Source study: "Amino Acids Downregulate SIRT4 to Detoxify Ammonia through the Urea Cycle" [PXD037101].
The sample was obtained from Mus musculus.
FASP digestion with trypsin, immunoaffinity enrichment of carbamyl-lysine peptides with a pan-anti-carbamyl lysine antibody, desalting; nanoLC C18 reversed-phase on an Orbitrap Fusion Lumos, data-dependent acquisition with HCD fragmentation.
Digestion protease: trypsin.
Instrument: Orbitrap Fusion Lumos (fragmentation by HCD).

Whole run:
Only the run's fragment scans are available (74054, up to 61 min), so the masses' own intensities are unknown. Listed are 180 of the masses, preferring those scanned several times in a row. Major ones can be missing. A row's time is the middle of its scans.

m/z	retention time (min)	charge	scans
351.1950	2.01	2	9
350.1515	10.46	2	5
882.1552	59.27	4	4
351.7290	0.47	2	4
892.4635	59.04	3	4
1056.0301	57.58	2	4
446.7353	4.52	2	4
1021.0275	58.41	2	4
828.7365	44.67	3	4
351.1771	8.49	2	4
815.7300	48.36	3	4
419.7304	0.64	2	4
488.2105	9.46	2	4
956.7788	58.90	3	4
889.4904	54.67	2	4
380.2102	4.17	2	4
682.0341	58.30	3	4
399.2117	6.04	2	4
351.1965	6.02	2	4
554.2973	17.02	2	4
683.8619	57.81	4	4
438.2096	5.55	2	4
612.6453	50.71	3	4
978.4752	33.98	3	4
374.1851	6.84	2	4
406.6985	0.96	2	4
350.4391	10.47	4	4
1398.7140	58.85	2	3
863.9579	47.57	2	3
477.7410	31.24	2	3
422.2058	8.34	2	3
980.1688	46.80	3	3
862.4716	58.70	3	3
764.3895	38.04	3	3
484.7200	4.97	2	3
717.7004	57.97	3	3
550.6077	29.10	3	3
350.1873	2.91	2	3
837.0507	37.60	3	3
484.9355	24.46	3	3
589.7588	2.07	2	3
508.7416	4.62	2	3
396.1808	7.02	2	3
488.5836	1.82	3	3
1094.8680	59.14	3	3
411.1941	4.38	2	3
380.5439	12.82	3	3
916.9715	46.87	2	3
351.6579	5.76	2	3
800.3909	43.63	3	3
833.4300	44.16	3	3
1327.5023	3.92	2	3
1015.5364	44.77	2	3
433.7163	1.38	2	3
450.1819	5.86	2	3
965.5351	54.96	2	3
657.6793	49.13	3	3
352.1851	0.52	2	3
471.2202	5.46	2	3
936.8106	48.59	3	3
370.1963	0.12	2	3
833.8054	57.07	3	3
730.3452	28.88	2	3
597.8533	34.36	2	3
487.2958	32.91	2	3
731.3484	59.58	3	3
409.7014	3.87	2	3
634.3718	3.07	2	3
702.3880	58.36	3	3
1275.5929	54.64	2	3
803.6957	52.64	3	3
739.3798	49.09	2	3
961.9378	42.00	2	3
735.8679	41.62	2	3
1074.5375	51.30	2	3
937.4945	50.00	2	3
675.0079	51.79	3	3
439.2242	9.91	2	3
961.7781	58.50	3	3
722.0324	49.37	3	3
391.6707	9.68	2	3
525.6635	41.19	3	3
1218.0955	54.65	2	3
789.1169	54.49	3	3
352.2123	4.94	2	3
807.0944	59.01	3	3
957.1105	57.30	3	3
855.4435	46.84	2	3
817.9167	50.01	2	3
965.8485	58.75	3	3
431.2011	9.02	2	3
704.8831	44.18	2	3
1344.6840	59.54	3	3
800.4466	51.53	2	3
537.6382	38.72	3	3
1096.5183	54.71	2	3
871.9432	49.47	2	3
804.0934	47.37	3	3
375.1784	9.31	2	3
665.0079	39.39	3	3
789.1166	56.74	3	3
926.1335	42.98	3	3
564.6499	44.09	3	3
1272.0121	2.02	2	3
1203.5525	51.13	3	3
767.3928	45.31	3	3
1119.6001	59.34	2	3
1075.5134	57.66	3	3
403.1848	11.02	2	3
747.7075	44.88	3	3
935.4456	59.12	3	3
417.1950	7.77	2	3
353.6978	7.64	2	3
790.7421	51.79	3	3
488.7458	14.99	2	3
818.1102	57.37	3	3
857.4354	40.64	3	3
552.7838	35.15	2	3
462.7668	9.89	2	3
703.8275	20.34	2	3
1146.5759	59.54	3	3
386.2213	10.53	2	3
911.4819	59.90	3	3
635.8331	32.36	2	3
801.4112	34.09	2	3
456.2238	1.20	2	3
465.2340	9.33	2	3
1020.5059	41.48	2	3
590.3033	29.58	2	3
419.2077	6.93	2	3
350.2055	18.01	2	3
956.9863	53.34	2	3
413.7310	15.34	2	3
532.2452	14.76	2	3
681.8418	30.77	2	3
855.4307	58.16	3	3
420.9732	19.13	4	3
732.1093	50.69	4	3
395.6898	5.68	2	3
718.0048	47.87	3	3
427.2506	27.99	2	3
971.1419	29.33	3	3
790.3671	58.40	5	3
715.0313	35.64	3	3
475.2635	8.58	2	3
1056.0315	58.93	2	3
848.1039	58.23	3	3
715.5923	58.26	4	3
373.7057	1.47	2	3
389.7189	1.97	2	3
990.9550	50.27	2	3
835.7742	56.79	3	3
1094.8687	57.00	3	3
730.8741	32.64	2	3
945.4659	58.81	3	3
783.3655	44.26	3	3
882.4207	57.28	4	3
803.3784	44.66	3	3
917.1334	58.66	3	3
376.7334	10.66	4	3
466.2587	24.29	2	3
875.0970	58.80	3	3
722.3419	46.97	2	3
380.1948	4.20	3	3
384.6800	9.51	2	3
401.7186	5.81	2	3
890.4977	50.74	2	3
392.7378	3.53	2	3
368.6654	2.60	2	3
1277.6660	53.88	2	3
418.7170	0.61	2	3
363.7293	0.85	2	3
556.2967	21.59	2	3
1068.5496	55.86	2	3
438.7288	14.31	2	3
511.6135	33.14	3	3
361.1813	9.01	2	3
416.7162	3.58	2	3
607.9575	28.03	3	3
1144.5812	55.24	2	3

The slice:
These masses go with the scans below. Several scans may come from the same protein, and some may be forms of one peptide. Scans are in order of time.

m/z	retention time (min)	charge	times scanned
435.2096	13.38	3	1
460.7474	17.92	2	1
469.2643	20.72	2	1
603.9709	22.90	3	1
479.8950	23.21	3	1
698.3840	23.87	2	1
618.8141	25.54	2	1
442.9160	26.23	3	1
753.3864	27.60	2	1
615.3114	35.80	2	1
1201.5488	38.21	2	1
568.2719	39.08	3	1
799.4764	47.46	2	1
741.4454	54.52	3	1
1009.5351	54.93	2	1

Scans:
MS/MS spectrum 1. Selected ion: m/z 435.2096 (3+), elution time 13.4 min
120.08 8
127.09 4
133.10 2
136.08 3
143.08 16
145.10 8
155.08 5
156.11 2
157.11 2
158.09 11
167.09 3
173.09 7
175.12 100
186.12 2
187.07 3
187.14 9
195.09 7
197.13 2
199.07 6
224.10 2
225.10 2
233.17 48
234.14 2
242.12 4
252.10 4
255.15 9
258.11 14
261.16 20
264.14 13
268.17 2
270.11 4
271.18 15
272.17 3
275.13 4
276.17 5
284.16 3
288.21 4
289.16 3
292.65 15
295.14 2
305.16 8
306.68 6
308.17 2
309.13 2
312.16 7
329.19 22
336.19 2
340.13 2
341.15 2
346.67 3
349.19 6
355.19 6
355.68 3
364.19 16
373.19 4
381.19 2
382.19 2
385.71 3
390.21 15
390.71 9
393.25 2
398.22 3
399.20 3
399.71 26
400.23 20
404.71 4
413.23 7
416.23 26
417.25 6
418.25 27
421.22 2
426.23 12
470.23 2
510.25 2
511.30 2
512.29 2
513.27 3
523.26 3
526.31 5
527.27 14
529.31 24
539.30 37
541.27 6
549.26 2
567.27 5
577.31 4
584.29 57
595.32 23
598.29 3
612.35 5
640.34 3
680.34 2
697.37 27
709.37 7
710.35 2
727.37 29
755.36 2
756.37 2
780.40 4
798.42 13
Match: DSHVDSHLHTR (confidence 98%)
From: Aminomethyltransferase, mitochondrial (Amt, Q8CFA2)
Annotation: 175.12: y(1)+ | 276.17: y(2)+ | 413.23: y(3)+ | 526.31: y(4)+ | 340.13: b(3)+ | 157.11: y(1)-H2O+ | 158.09: y(1)-NH3+ | 255.15: y(4)-NH3++

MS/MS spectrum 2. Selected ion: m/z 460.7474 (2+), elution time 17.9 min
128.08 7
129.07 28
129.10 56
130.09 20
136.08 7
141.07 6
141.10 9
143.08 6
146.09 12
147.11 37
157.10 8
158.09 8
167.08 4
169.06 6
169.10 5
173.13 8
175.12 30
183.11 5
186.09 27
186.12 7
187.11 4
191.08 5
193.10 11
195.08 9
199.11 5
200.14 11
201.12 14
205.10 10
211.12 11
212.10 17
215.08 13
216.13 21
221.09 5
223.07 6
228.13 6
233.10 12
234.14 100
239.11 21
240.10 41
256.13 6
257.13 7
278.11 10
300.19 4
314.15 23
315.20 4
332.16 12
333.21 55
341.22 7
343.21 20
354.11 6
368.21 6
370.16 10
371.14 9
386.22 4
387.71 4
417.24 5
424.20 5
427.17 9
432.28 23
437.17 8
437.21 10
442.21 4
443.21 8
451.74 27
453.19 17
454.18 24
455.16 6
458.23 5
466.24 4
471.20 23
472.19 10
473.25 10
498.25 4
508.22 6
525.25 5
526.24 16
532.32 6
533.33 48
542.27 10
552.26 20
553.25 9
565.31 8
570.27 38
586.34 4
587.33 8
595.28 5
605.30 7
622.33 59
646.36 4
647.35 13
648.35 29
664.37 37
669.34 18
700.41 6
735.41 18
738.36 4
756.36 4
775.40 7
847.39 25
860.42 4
Match: QQMTVVSK (confidence 99%)
From: Aminomethyltransferase, mitochondrial (Amt, Q8CFA2)
Annotation: 147.11: y(1)+ | 234.14: y(2)+ | 333.21: y(3)+ | 432.28: y(4)+ | 533.33: y(5)+ | 664.37: y(6)+ | 257.13: b(2)+ | 129.10: y(1)-H2O+ | 130.09: y(1)-NH3+ | 216.13: y(2)-H2O+ | 646.36: y(6)-H2O+ | 775.40: y(7)-NH3+ | 387.71: y(7)-H2O++ | 239.11: b(2)-H2O+ | 240.10: b(2)-NH3+ | 370.16: b(3)-H2O+ | 371.14: b(3)-NH3+ | 471.20: b(4)-H2O+ | 472.19: b(4)-NH3+ | 570.27: b(5)-H2O+ | 669.34: b(6)-H2O+ | 756.36: b(7)-H2O+ | 451.74: parent-H2O++ | 169.10: VS-H2O internal | 173.13: TV-CO internal | 183.11: TV-H2O internal | 187.11: VS internal | 201.12: TV internal | 205.10: MT-CO internal | 215.08: MT-H2O internal | 233.10: MT internal | 300.19: TVV internal | 314.15: MTV-H2O internal | 332.16: MTV internal

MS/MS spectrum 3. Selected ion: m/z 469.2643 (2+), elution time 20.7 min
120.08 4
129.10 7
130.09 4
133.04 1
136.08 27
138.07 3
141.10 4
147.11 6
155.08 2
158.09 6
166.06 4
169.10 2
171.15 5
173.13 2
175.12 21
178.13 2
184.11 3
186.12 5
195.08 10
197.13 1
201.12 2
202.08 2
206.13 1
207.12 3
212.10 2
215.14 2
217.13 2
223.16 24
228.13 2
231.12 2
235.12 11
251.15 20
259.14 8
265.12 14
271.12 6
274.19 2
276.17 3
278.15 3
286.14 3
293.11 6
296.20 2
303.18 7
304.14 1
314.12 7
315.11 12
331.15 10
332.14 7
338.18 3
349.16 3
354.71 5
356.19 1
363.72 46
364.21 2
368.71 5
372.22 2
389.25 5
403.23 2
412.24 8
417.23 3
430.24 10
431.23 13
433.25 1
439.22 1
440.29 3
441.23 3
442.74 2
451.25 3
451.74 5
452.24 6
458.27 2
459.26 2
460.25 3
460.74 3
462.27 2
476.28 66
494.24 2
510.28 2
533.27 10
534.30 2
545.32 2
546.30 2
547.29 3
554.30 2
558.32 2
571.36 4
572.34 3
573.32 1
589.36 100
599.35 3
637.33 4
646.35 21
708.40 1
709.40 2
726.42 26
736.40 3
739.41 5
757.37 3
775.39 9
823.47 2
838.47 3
Match: NPHLSLTR (confidence 99%)
From: Cytochrome P450 1A2 (Cyp1a2, P00186) (or a close relative)
Annotation: 175.12: y(1)+ | 276.17: y(2)+ | 389.25: y(3)+ | 476.28: y(4)+ | 589.36: y(5)+ | 726.42: y(6)+ | 363.72: y(6)++ | 823.47: y(7)+ | 412.24: y(7)++ | 212.10: b(2)+ | 349.16: b(3)+ | 158.09: y(1)-NH3+ | 259.14: y(2)-NH3+ | 372.22: y(3)-NH3+ | 458.27: y(4)-H2O+ | 459.26: y(4)-NH3+ | 571.36: y(5)-H2O+ | 572.34: y(5)-NH3+ | 709.40: y(6)-NH3+ | 354.71: y(6)-H2O++ | 403.23: y(7)-H2O++ | 195.08: b(2)-NH3+ | 331.15: b(3)-H2O+ | 332.14: b(3)-NH3+ | 184.11: a(2)+ | 460.25: parent-H2O++ | 460.74: parent-NH3++ | 173.13: LS-CO internal | 197.13: LT-H2O internal | 201.12: LS internal | 207.12: PH-CO internal | 215.14: LT internal | 223.16: HL-CO internal | 235.12: PH internal | 251.15: HL internal | 338.18: HLS internal

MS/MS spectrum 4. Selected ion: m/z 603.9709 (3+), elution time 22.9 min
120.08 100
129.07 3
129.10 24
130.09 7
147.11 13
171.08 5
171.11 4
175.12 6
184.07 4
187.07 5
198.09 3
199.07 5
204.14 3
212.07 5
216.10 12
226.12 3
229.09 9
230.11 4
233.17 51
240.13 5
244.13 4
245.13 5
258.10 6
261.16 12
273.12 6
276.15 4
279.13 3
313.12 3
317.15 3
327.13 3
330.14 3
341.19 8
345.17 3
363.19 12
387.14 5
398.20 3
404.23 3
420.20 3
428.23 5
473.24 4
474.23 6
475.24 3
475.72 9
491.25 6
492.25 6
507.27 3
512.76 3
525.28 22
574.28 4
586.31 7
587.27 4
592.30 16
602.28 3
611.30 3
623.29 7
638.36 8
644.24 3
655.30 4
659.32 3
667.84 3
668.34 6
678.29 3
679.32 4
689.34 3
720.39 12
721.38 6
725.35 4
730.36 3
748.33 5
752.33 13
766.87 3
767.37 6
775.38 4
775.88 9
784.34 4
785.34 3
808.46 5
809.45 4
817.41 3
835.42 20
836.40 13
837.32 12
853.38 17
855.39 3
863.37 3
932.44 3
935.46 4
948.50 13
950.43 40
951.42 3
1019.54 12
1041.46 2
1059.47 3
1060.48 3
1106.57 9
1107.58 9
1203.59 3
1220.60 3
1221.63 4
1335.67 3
Match: FLTNNNSAIDKTQSEK (confidence 99%)
From: Cytochrome P450 1A2 (Cyp1a2, P00186)
Annotation: 147.11: y(1)+ | 276.15: y(2)+ | 363.19: y(3)+ | 491.25: y(4)+ | 592.30: y(5)+ | 720.39: y(6)+ | 835.42: y(7)+ | 948.50: y(8)+ | 1019.54: y(9)+ | 1106.57: y(10)+ | 1220.60: y(11)+ | 667.84: y(12)++ | 775.38: y(14)++ | 261.16: b(2)+ | 129.10: y(1)-H2O+ | 130.09: y(1)-NH3+ | 345.17: y(3)-H2O+ | 473.24: y(4)-H2O+ | 474.23: y(4)-NH3+ | 574.28: y(5)-H2O+ | 817.41: y(7)-H2O+ | 1203.59: y(11)-NH3+ | 659.32: y(12)-NH3++ | 766.87: y(14)-NH3++ | 233.17: a(2)+ | 198.09: TN-H2O internal | 216.10: TN internal | 229.09: NN internal | 244.13: DK internal | 317.15: TQS internal | 120.08: imm(F) | 1107.58: y(10)+ iso1

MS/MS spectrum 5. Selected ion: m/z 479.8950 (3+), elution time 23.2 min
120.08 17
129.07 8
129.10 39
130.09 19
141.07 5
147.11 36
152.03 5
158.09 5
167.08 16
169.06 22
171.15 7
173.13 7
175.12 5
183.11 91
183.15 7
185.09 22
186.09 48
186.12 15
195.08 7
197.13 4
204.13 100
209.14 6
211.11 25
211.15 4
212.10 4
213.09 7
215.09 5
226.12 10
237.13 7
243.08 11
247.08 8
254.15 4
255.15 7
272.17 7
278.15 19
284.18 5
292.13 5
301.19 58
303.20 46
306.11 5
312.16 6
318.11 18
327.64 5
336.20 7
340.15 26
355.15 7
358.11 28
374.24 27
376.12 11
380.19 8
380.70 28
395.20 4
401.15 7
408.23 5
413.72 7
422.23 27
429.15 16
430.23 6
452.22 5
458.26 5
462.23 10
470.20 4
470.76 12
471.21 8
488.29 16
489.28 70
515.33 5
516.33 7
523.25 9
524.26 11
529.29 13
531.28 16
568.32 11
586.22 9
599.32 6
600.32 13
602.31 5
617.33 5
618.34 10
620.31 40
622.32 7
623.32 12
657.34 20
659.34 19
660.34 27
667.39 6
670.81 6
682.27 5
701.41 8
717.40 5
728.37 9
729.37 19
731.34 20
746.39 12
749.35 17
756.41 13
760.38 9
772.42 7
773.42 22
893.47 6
Match: PGTC(cam)EHVQAWPR (confidence 90%)
From: Cytochrome P450 1A2 (Cyp1a2, P00186)
Annotation: 175.12: y(1)+ | 272.17: y(2)+ | 458.26: y(3)+ | 529.29: y(4)+ | 657.34: y(5)+ | 756.41: y(6)+ | 893.47: y(7)+ | 670.81: y(11)++ | 682.27: b(6)+ | 158.09: y(1)-NH3+ | 255.15: y(2)-NH3+

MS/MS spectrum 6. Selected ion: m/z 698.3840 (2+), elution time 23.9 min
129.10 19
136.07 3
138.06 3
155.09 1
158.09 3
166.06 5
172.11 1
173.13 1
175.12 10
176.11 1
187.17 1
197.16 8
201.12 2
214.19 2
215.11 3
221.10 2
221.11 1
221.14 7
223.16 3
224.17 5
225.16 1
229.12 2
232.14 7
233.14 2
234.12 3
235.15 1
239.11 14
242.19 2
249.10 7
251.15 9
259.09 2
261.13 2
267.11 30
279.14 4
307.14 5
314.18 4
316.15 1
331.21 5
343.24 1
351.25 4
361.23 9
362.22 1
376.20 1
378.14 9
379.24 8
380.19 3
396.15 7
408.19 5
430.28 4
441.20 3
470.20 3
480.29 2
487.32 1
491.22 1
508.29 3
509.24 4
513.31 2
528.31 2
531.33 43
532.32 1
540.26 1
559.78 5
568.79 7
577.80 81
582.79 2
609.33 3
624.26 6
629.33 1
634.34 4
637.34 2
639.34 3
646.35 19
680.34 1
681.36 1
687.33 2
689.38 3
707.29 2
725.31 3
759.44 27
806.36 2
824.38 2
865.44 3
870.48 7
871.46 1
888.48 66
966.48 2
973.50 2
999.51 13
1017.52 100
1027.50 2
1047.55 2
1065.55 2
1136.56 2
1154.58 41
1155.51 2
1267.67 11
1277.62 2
Match: KIHEELDTVVGR (confidence 99%)
From: Cytochrome P450 1A2 (Cyp1a2, P00186)
Annotation: 175.12: y(1)+ | 232.14: y(2)+ | 331.21: y(3)+ | 430.28: y(4)+ | 531.33: y(5)+ | 646.35: y(6)+ | 759.44: y(7)+ | 888.48: y(8)+ | 1017.52: y(9)+ | 1154.58: y(10)+ | 577.80: y(10)++ | 1267.67: y(11)+ | 634.34: y(11)++ | 242.19: b(2)+ | 379.24: b(3)+ | 508.29: b(4)+ | 637.34: b(5)+ | 865.44: b(7)+ | 966.48: b(8)+ | 1065.55: b(9)+ | 158.09: y(1)-NH3+ | 215.11: y(2)-NH3+ | 314.18: y(3)-NH3+ | 513.31: y(5)-H2O+ | 629.33: y(6)-NH3+ | 870.48: y(8)-H2O+ | 871.46: y(8)-NH3+ | 999.51: y(9)-H2O+ | 1136.56: y(10)-H2O+ | 568.79: y(10)-H2O++ | 224.17: b(2)-H2O+ | 225.16: b(2)-NH3+ | 361.23: b(3)-H2O+ | 362.22: b(3)-NH3+ | 1047.55: b(9)-H2O+ | 214.19: a(2)+ | 351.25: a(3)+ | 480.29: a(4)+ | 609.33: a(5)+ | 689.38: parent-H2O++ | 223.16: IH-CO internal | 229.12: LD internal | 239.11: HE-CO internal | 249.10: HE-H2O internal | 251.15: IH internal | 259.09: EE internal | 267.11: HE internal | 316.15: DTV internal | 378.14: HEE-H2O internal | 380.19: IHE internal | 396.15: HEE internal

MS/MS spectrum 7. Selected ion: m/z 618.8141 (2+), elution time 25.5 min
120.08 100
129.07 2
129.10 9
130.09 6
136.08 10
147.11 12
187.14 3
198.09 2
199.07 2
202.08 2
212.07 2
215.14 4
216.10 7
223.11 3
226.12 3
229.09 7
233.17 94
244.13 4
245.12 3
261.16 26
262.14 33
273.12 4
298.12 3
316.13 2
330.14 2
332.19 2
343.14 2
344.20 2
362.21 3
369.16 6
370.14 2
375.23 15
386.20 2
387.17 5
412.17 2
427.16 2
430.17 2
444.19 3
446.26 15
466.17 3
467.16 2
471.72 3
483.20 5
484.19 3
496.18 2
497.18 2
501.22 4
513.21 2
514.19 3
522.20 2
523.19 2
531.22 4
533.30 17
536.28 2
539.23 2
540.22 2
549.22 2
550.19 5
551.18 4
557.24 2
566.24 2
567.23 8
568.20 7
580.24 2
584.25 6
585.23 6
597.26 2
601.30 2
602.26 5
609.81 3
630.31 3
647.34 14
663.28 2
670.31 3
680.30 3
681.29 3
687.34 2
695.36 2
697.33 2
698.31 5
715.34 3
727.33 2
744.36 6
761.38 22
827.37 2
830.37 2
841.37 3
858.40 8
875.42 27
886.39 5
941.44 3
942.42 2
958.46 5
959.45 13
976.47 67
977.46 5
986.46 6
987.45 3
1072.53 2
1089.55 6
Compared with scan 4, the neutral mass is about 573.28 Da lighter. The peaks in common include that scan's b(2)+ and y(1)+. Moved by the same mass: that scan's y(7)+ to 262.14 (y(2)+ here), y(8)+ to 375.23 (y(3)+ here), y(9)+ to 446.26 (y(4)+ here), y(10)+ to 533.30 (y(5)+ here), y(11)+ to 647.34 (y(6)+ here).
Match: FLTNNNSAIDK (confidence 99%)
From: Cytochrome P450 1A2 (Cyp1a2, P00186)
Annotation: 147.11: y(1)+ | 262.14: y(2)+ | 375.23: y(3)+ | 446.26: y(4)+ | 533.30: y(5)+ | 647.34: y(6)+ | 761.38: y(7)+ | 875.42: y(8)+ | 976.47: y(9)+ | 1089.55: y(10)+ | 261.16: b(2)+ | 362.21: b(3)+ | 129.10: y(1)-H2O+ | 130.09: y(1)-NH3+ | 244.13: y(2)-H2O+ | 245.12: y(2)-NH3+ | 630.31: y(6)-NH3+ | 744.36: y(7)-NH3+ | 858.40: y(8)-NH3+ | 959.45: y(9)-NH3+ | 1072.53: y(10)-NH3+ | 536.28: y(10)-H2O++ | 344.20: b(3)-H2O+ | 958.46: b(9)-NH3+ | 233.17: a(2)+ | 609.81: parent-H2O++ | 187.14: LT-CO internal | 198.09: TN-H2O internal | 202.08: NS internal | 215.14: LT internal | 216.10: TN internal | 229.09: NN internal | 273.12: NSA internal | 298.12: NNS-H2O internal | 316.13: NNS internal | 330.14: TNN internal | 343.14: NNN internal | 386.20: NSAI internal | 430.17: NNNS internal | 444.19: TNNN internal | 120.08: imm(F)

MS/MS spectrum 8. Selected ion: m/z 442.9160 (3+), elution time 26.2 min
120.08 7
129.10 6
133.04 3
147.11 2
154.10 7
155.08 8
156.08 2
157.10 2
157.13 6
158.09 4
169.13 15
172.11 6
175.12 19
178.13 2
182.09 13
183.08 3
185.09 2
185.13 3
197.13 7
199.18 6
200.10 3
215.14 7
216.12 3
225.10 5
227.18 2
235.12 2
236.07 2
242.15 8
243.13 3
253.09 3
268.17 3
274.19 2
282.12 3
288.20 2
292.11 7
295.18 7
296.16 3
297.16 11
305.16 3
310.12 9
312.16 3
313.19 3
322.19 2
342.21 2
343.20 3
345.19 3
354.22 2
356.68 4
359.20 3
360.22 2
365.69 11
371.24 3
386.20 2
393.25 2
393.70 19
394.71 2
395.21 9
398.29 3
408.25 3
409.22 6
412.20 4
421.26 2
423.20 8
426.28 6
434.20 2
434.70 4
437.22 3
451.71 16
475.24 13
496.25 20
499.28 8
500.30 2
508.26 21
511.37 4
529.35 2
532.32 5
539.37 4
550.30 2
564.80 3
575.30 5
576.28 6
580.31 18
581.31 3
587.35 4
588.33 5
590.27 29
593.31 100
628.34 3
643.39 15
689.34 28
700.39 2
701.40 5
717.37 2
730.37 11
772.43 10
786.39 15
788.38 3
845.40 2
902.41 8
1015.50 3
Match: RVGLIC(cam)EGAPVR (confidence 90%)
From: Aminomethyltransferase, mitochondrial (Amt, Q8CFA2)
Annotation: 175.12: y(1)+ | 274.19: y(2)+ | 371.24: y(3)+ | 628.34: y(6)+ | 788.38: y(7)+ | 426.28: b(4)+ | 539.37: b(5)+ | 158.09: y(1)-NH3+ | 354.22: y(3)-NH3+ | 120.08: b(2)-NH3++ | 398.29: a(4)+ | 511.37: a(5)+ | 133.04: imm(C(cam))
Further peaks fit a co-eluting peptide: QAILGDHPSSFR/3 at m/z 443.23, with 200.10: b(2)+ | 313.19: b(3)+ | 322.19: y(2)+ | 409.22: y(3)+ | 496.25: y(4)+ | 593.31: y(5)+ | 730.37: y(6)+ | 845.40: y(7)+ | 902.41: y(8)+ | 1015.50: y(9)+

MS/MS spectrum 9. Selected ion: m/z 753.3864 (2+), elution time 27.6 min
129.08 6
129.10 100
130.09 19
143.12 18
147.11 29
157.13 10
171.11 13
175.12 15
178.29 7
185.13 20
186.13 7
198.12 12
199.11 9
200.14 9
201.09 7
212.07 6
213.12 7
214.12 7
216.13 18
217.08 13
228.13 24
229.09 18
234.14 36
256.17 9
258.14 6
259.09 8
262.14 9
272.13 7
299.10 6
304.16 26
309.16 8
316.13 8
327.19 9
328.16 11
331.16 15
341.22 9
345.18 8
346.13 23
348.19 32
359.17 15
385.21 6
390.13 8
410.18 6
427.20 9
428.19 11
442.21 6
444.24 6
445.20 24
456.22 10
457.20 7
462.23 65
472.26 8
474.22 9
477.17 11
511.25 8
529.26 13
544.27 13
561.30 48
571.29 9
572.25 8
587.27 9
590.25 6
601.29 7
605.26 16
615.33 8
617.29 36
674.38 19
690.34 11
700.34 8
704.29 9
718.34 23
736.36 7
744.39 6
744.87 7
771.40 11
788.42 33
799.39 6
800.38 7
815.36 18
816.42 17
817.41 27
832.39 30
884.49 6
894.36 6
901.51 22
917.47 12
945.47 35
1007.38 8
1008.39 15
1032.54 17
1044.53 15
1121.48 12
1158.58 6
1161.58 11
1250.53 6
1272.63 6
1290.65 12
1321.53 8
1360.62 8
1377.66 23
Match: KSEEMLNIVNNSK (confidence 99%)
From: Cytochrome P450 1A2 (Cyp1a2, P00186)
Annotation: 147.11: y(1)+ | 234.14: y(2)+ | 348.19: y(3)+ | 462.23: y(4)+ | 561.30: y(5)+ | 674.38: y(6)+ | 788.42: y(7)+ | 901.51: y(8)+ | 1032.54: y(9)+ | 1161.58: y(10)+ | 1290.65: y(11)+ | 1377.66: y(12)+ | 216.13: b(2)+ | 345.18: b(3)+ | 474.22: b(4)+ | 605.26: b(5)+ | 718.34: b(6)+ | 832.39: b(7)+ | 945.47: b(8)+ | 1044.53: b(9)+ | 1158.58: b(10)+ | 1272.63: b(11)+ | 129.10: y(1)-H2O+ | 130.09: y(1)-NH3+ | 331.16: y(3)-NH3+ | 445.20: y(4)-NH3+ | 544.27: y(5)-NH3+ | 771.40: y(7)-NH3+ | 884.49: y(8)-NH3+ | 1360.62: y(12)-NH3+ | 198.12: b(2)-H2O+ | 199.11: b(2)-NH3+ | 456.22: b(4)-H2O+ | 457.20: b(4)-NH3+ | 700.34: b(6)-H2O+ | 815.36: b(7)-NH3+ | 571.29: b(10)-NH3++ | 690.34: a(6)+ | 917.47: a(8)+ | 744.39: parent-H2O++ | 744.87: parent-NH3++ | 200.14: LN-CO internal | 214.12: VN internal | 217.08: SE internal | 228.13: LN internal | 229.09: NN internal | 259.09: EE internal | 328.16: VNN internal | 341.22: LNI internal | 346.13: SEE internal | 359.17: MLN internal | 390.13: EEM internal | 472.26: MLNI internal | 477.17: SEEM internal

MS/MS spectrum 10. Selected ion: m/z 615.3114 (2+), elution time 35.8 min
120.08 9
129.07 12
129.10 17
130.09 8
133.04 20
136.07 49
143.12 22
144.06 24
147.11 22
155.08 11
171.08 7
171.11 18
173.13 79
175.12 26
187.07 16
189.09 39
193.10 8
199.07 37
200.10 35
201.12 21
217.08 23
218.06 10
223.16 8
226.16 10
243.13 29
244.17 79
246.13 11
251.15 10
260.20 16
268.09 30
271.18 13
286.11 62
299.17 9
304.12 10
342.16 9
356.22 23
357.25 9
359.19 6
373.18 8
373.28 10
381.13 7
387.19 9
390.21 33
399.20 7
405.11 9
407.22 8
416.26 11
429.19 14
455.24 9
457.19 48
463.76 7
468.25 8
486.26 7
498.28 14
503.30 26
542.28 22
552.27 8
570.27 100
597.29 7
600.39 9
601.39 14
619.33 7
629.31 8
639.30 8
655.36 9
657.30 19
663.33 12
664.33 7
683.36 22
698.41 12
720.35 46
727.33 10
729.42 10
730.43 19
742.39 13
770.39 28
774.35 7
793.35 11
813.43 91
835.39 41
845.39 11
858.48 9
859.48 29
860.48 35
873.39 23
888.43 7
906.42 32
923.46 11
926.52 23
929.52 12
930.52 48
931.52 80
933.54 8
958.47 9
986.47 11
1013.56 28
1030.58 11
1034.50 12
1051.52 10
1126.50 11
Match: DTSLN(deam)GFHIPK (confidence 99%)
From: Cytochrome P450 1A2 (Cyp1a2, P00186)
Annotation: 147.11: y(1)+ | 244.17: y(2)+ | 357.25: y(3)+ | 698.41: y(6)+ | 813.43: y(7)+ | 407.22: y(7)++ | 926.52: y(8)+ | 463.76: y(8)++ | 1013.56: y(9)+ | 217.08: b(2)+ | 304.12: b(3)+ | 873.39: b(8)+ | 986.47: b(9)+ | 129.10: y(1)-H2O+ | 130.09: y(1)-NH3+ | 226.16: y(2)-H2O+ | 455.24: y(8)-NH3++ | 498.28: y(9)-H2O++ | 199.07: b(2)-H2O+ | 286.11: b(3)-H2O+ | 399.20: b(4)-H2O+ | 189.09: a(2)+ | 958.47: a(9)+ | 342.16: GFH internal | 457.19: N(deam)GFH internal | 120.08: imm(F)

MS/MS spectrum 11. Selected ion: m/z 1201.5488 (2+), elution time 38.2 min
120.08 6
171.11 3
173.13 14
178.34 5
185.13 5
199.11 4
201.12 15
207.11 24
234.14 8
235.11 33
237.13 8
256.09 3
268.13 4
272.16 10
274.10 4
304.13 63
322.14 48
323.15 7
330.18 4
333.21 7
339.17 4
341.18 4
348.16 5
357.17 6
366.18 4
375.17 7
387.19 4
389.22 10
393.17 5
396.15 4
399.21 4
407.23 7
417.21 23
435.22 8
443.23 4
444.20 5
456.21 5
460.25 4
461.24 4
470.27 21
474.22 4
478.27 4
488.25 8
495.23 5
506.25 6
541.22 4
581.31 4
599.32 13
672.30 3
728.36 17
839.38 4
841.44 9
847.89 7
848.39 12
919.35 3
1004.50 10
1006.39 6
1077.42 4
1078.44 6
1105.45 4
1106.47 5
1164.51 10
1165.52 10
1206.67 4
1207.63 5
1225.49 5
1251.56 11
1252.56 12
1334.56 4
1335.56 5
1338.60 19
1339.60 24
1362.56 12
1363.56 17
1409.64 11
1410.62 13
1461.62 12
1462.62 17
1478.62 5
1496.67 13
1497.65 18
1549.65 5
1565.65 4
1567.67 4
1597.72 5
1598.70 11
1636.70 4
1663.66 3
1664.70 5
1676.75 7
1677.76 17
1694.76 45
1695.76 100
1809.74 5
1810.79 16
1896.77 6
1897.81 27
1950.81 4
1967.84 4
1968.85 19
Match: SFSIASDPTSASSC(cam)YLEEHVSK (confidence 99%)
From: Cytochrome P450 1A2 (Cyp1a2, P00186) (or a close relative)
Annotation: 234.14: y(2)+ | 333.21: y(3)+ | 470.27: y(4)+ | 599.32: y(5)+ | 728.36: y(6)+ | 841.44: y(7)+ | 1004.50: y(8)+ | 1251.56: y(10)+ | 1338.60: y(11)+ | 1409.64: y(12)+ | 1496.67: y(13)+ | 1597.72: y(14)+ | 1694.76: y(15)+ | 847.89: y(15)++ | 1967.84: y(18)+ | 235.11: b(2)+ | 322.14: b(3)+ | 435.22: b(4)+ | 506.25: b(5)+ | 581.31: y(5)-H2O+ | 1676.75: y(15)-H2O+ | 1677.76: y(15)-NH3+ | 839.38: y(15)-NH3++ | 1950.81: y(18)-NH3+ | 304.13: b(3)-H2O+ | 417.21: b(4)-H2O+ | 488.25: b(5)-H2O+ | 207.11: a(2)+ | 407.23: a(4)+ | 478.27: a(5)+ | 171.11: PT-CO internal | 173.13: SI-CO internal | 185.13: IA internal | 199.11: PT internal | 201.12: SI internal | 237.13: HV internal | 256.09: ASD-H2O internal | 272.16: SIA internal | 274.10: ASD internal | 387.19: IASD internal | 396.15: EEH internal | 120.08: imm(F) | 848.39: y(15)++ iso1 | 1252.56: y(10)+ iso1 | 1339.60: y(11)+ iso1

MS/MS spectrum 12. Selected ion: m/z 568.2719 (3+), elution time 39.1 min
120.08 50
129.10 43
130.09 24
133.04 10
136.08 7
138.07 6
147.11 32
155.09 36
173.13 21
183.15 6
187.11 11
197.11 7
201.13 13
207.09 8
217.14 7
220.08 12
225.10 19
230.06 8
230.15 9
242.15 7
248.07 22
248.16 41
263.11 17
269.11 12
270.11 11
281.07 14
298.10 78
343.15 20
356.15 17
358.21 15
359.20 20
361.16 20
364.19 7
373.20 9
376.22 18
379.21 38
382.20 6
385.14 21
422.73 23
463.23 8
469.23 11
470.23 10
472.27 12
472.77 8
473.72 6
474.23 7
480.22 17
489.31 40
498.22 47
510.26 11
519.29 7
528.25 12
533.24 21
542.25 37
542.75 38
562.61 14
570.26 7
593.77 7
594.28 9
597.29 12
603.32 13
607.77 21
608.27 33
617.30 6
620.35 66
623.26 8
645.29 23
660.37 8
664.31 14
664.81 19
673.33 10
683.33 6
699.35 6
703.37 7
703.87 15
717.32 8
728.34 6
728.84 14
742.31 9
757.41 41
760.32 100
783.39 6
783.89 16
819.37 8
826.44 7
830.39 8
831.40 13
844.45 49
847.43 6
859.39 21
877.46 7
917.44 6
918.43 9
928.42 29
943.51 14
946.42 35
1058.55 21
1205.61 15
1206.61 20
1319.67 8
Match: HC(cam)SLFDVSHMLQTK (confidence 99%)
From: Aminomethyltransferase, mitochondrial (Amt, Q8CFA2)
Annotation: 147.11: y(1)+ | 248.16: y(2)+ | 489.31: y(4)+ | 620.35: y(5)+ | 757.41: y(6)+ | 379.21: y(6)++ | 844.45: y(7)+ | 422.73: y(7)++ | 943.51: y(8)+ | 1058.55: y(9)+ | 1205.61: y(10)+ | 603.32: y(10)++ | 703.37: y(12)++ | 783.39: y(13)++ | 298.10: b(2)+ | 385.14: b(3)+ | 498.22: b(4)+ | 645.29: b(5)+ | 760.32: b(6)+ | 859.39: b(7)+ | 946.42: b(8)+ | 473.72: b(8)++ | 542.25: b(9)++ | 607.77: b(10)++ | 664.31: b(11)++ | 728.34: b(12)++ | 129.10: y(1)-H2O+ | 130.09: y(1)-NH3+ | 230.15: y(2)-H2O+ | 358.21: y(3)-H2O+ | 359.20: y(3)-NH3+ | 826.44: y(7)-H2O+ | 480.22: b(4)-H2O+ | 742.31: b(6)-H2O+ | 928.42: b(8)-H2O+ | 533.24: b(9)-H2O++ | 270.11: a(2)+ | 470.23: a(4)+ | 617.30: a(5)+ | 831.40: a(7)+ | 918.43: a(8)+ | 562.61: parent-NH3+++ | 173.13: SL-CO internal | 187.11: VS internal | 197.11: SH-CO internal | 201.13: SL internal | 207.09: SH-H2O internal | 220.08: C(cam)S-CO internal | 225.10: SH internal | 230.06: C(cam)S-H2O internal | 242.15: LQ internal | 248.07: C(cam)S internal | 263.11: FD internal | 269.11: HM internal | 343.15: C(cam)SL-H2O internal | 356.15: SHM internal | 361.16: C(cam)SL internal | 373.20: MLQ internal | 382.20: HML internal | 469.23: SHML internal | 510.26: HMLQ internal | 120.08: imm(F) | 133.04: imm(C(cam)) | 542.75: b(9)++ iso1 | 664.81: b(11)++ iso1 | 1206.61: y(10)+ iso1

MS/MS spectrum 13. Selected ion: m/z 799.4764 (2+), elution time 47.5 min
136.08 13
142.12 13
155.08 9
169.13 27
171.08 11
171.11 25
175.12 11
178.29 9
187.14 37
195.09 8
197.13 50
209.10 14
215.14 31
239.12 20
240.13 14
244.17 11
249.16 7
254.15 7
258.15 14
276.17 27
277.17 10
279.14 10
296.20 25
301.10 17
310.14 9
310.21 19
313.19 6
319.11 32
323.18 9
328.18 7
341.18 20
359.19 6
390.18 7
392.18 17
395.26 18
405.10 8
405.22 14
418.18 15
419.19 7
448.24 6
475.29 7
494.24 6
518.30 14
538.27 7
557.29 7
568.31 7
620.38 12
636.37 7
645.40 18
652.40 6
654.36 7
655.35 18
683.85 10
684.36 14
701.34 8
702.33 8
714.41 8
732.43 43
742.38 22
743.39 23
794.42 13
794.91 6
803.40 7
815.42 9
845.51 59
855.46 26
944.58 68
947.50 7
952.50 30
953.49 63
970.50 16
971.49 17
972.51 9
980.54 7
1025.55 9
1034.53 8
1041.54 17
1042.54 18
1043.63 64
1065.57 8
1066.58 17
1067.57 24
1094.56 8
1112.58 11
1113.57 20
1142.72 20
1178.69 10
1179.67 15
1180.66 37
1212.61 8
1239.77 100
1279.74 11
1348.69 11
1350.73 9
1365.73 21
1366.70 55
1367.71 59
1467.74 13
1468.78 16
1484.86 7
Match: IGSTPVVVLSGLNTIK (confidence 99%)
From: Cytochrome P450 1A2 (Cyp1a2, P00186) (or a close relative)
Annotation: 475.29: y(4)+ | 645.40: y(6)+ | 732.43: y(7)+ | 845.51: y(8)+ | 944.58: y(9)+ | 1043.63: y(10)+ | 1142.72: y(11)+ | 1239.77: y(12)+ | 620.38: y(12)++ | 1484.86: y(15)+ | 171.11: b(2)+ | 258.15: b(3)+ | 359.19: b(4)+ | 714.41: y(7)-H2O+ | 240.13: b(3)-H2O+ | 341.18: b(4)-H2O+ | 636.37: b(7)-H2O+ | 296.20: PVV internal | 395.26: PVVV internal

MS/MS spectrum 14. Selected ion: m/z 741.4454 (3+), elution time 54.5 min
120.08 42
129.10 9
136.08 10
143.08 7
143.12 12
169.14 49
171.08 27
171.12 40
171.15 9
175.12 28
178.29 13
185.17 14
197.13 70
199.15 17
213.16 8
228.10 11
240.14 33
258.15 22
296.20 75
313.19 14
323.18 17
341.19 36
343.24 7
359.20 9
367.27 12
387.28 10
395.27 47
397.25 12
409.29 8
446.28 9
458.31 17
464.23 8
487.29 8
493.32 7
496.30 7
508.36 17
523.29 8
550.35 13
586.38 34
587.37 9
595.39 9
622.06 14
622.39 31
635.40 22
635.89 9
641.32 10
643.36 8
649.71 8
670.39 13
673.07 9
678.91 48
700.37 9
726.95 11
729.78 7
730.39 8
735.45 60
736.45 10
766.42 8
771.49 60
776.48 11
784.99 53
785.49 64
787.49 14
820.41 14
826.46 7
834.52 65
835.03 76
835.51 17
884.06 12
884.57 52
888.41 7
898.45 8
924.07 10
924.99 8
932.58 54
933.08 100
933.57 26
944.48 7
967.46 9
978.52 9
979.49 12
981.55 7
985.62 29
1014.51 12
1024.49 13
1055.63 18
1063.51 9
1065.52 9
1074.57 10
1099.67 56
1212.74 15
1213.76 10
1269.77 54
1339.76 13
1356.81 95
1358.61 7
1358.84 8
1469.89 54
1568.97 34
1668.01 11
Against scan 13, this peptide measures about 624.38 Da heavier. Shared peaks include that scan's b(2)+, b(3)+ and b(4)+. Shifted by that mass: scan 13's y(4)+ to 1099.67 (y(9)+ here), y(6)+ to 1269.77 (y(11)+ here), y(7)+ to 1356.81 (y(12)+ here), y(8)+ to 1469.89 (y(13)+ here), y(9)+ to 1568.97 (y(14)+ here).
Match: IGSTPVVVLSGLNTIK(cam)QALVR (confidence 90%)
From: Cytochrome P450 1A2 (Cyp1a2, P00186) (or a close relative)
Annotation: 175.12: y(1)+ | 387.28: y(3)+ | 458.31: y(4)+ | 586.38: y(5)+ | 771.49: y(6)+ | 884.57: y(7)+ | 985.62: y(8)+ | 493.32: y(8)++ | 1099.67: y(9)+ | 550.35: y(9)++ | 1212.74: y(10)+ | 1269.77: y(11)+ | 635.40: y(11)++ | 1356.81: y(12)+ | 678.91: y(12)++ | 1469.89: y(13)+ | 735.45: y(13)++ | 1568.97: y(14)+ | 784.99: y(14)++ | 1668.01: y(15)+ | 834.52: y(15)++ | 884.06: y(16)++ | 932.58: y(17)++ | 171.12: b(2)+ | 258.15: b(3)+ | 359.20: b(4)+ | 1339.76: y(12)-NH3+ | 670.39: y(12)-NH3++ | 726.95: y(13)-NH3++ | 776.48: y(14)-NH3++ | 924.07: y(17)-NH3++ | 240.14: b(3)-H2O+ | 341.19: b(4)-H2O+ | 143.12: a(2)+ | 169.14: PV-CO internal | 185.17: VL-CO internal | 197.13: PV internal | 199.15: VV internal | 213.16: VL internal | 296.20: PVV internal | 395.27: PVVV internal | 397.25: TPVV internal | 508.36: PVVVL internal | 595.39: PVVVLS internal | 785.49: y(14)++ iso1 | 933.08: y(17)++ iso1

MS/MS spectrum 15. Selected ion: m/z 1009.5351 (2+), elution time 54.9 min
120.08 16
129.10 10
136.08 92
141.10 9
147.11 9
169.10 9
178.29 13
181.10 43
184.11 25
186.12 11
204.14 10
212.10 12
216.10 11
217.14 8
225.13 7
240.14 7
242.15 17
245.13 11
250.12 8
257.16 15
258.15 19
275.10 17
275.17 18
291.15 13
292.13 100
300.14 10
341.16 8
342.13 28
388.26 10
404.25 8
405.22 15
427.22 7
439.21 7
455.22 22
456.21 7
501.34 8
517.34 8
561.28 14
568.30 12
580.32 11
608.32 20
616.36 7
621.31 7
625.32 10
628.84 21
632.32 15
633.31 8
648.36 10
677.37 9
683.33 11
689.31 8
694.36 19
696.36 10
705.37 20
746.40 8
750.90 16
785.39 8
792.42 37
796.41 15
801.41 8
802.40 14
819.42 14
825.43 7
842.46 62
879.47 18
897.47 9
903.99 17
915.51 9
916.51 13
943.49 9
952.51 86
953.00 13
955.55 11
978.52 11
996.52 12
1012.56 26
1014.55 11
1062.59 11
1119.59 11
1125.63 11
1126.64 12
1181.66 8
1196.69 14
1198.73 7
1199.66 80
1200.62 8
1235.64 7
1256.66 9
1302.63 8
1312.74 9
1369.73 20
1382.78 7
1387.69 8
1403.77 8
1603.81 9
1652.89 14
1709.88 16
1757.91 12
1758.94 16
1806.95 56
Match: NPPGPWGLPFIGHMLTVGK (confidence 99%)
From: Cytochrome P450 1A2 (Cyp1a2, P00186)
Annotation: 147.11: y(1)+ | 204.14: y(2)+ | 404.25: y(4)+ | 517.34: y(5)+ | 842.46: y(8)+ | 955.55: y(9)+ | 1199.66: y(11)+ | 1312.74: y(12)+ | 1652.89: y(15)+ | 1806.95: y(17)+ | 903.99: y(17)++ | 952.51: y(18)++ | 212.10: b(2)+ | 819.42: b(8)+ | 129.10: y(1)-H2O+ | 186.12: y(2)-H2O+ | 825.43: y(8)-NH3+ | 1181.66: y(11)-H2O+ | 648.36: y(12)-NH3++ | 291.15: b(3)-H2O+ | 292.13: b(3)-NH3+ | 689.31: b(7)-NH3+ | 801.41: b(8)-H2O+ | 802.40: b(8)-NH3+ | 184.11: a(2)+ | 240.14: TVG-H2O internal | 258.15: TVG internal | 439.21: IGHM internal | 608.32: PGPWGL internal | 120.08: imm(F)

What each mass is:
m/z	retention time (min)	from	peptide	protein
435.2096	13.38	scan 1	DSHVDSHLHTR	Amt
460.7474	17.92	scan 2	QQMTVVSK	Amt
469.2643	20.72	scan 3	NPHLSLTR	Cyp1a2 (or a close relative)
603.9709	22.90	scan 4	FLTNNNSAIDKTQSEK	Cyp1a2
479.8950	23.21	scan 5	PGTC(cam)EHVQAWPR	Cyp1a2
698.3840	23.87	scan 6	KIHEELDTVVGR	Cyp1a2
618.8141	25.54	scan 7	FLTNNNSAIDK	Cyp1a2
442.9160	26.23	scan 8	RVGLIC(cam)EGAPVR	Amt
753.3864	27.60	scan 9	KSEEMLNIVNNSK	Cyp1a2
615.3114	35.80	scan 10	DTSLN(deam)GFHIPK	Cyp1a2
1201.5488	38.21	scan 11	SFSIASDPTSASSC(cam)YLEEHVSK	Cyp1a2 (or a close relative)
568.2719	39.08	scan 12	HC(cam)SLFDVSHMLQTK	Amt
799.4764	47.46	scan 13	IGSTPVVVLSGLNTIK	Cyp1a2 (or a close relative)
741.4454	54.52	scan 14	IGSTPVVVLSGLNTIK(cam)QALVR	Cyp1a2 (or a close relative)
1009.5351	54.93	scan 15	NPPGPWGLPFIGHMLTVGK	Cyp1a2

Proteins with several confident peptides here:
- Scans 1, 2, 8 and 12: 4 peptides of Aminomethyltransferase, mitochondrial (Amt, Q8CFA2). These scans cover residues 63-73, 75-88, 320-331 and 384-391 of its 403 residues.
- Scans 3, 4, 5, 6, 7, 9, 10, 11, 13, 14 and 15: 11 peptides of Cytochrome P450 1A2 (Cyp1a2, P00186). These scans cover residues 40-66, 79-99, 145-166, 211-223, 340-351, 391-401, 430-445 and 499-510 of its 513 residues. 4 of the peptides could also come from a close relative.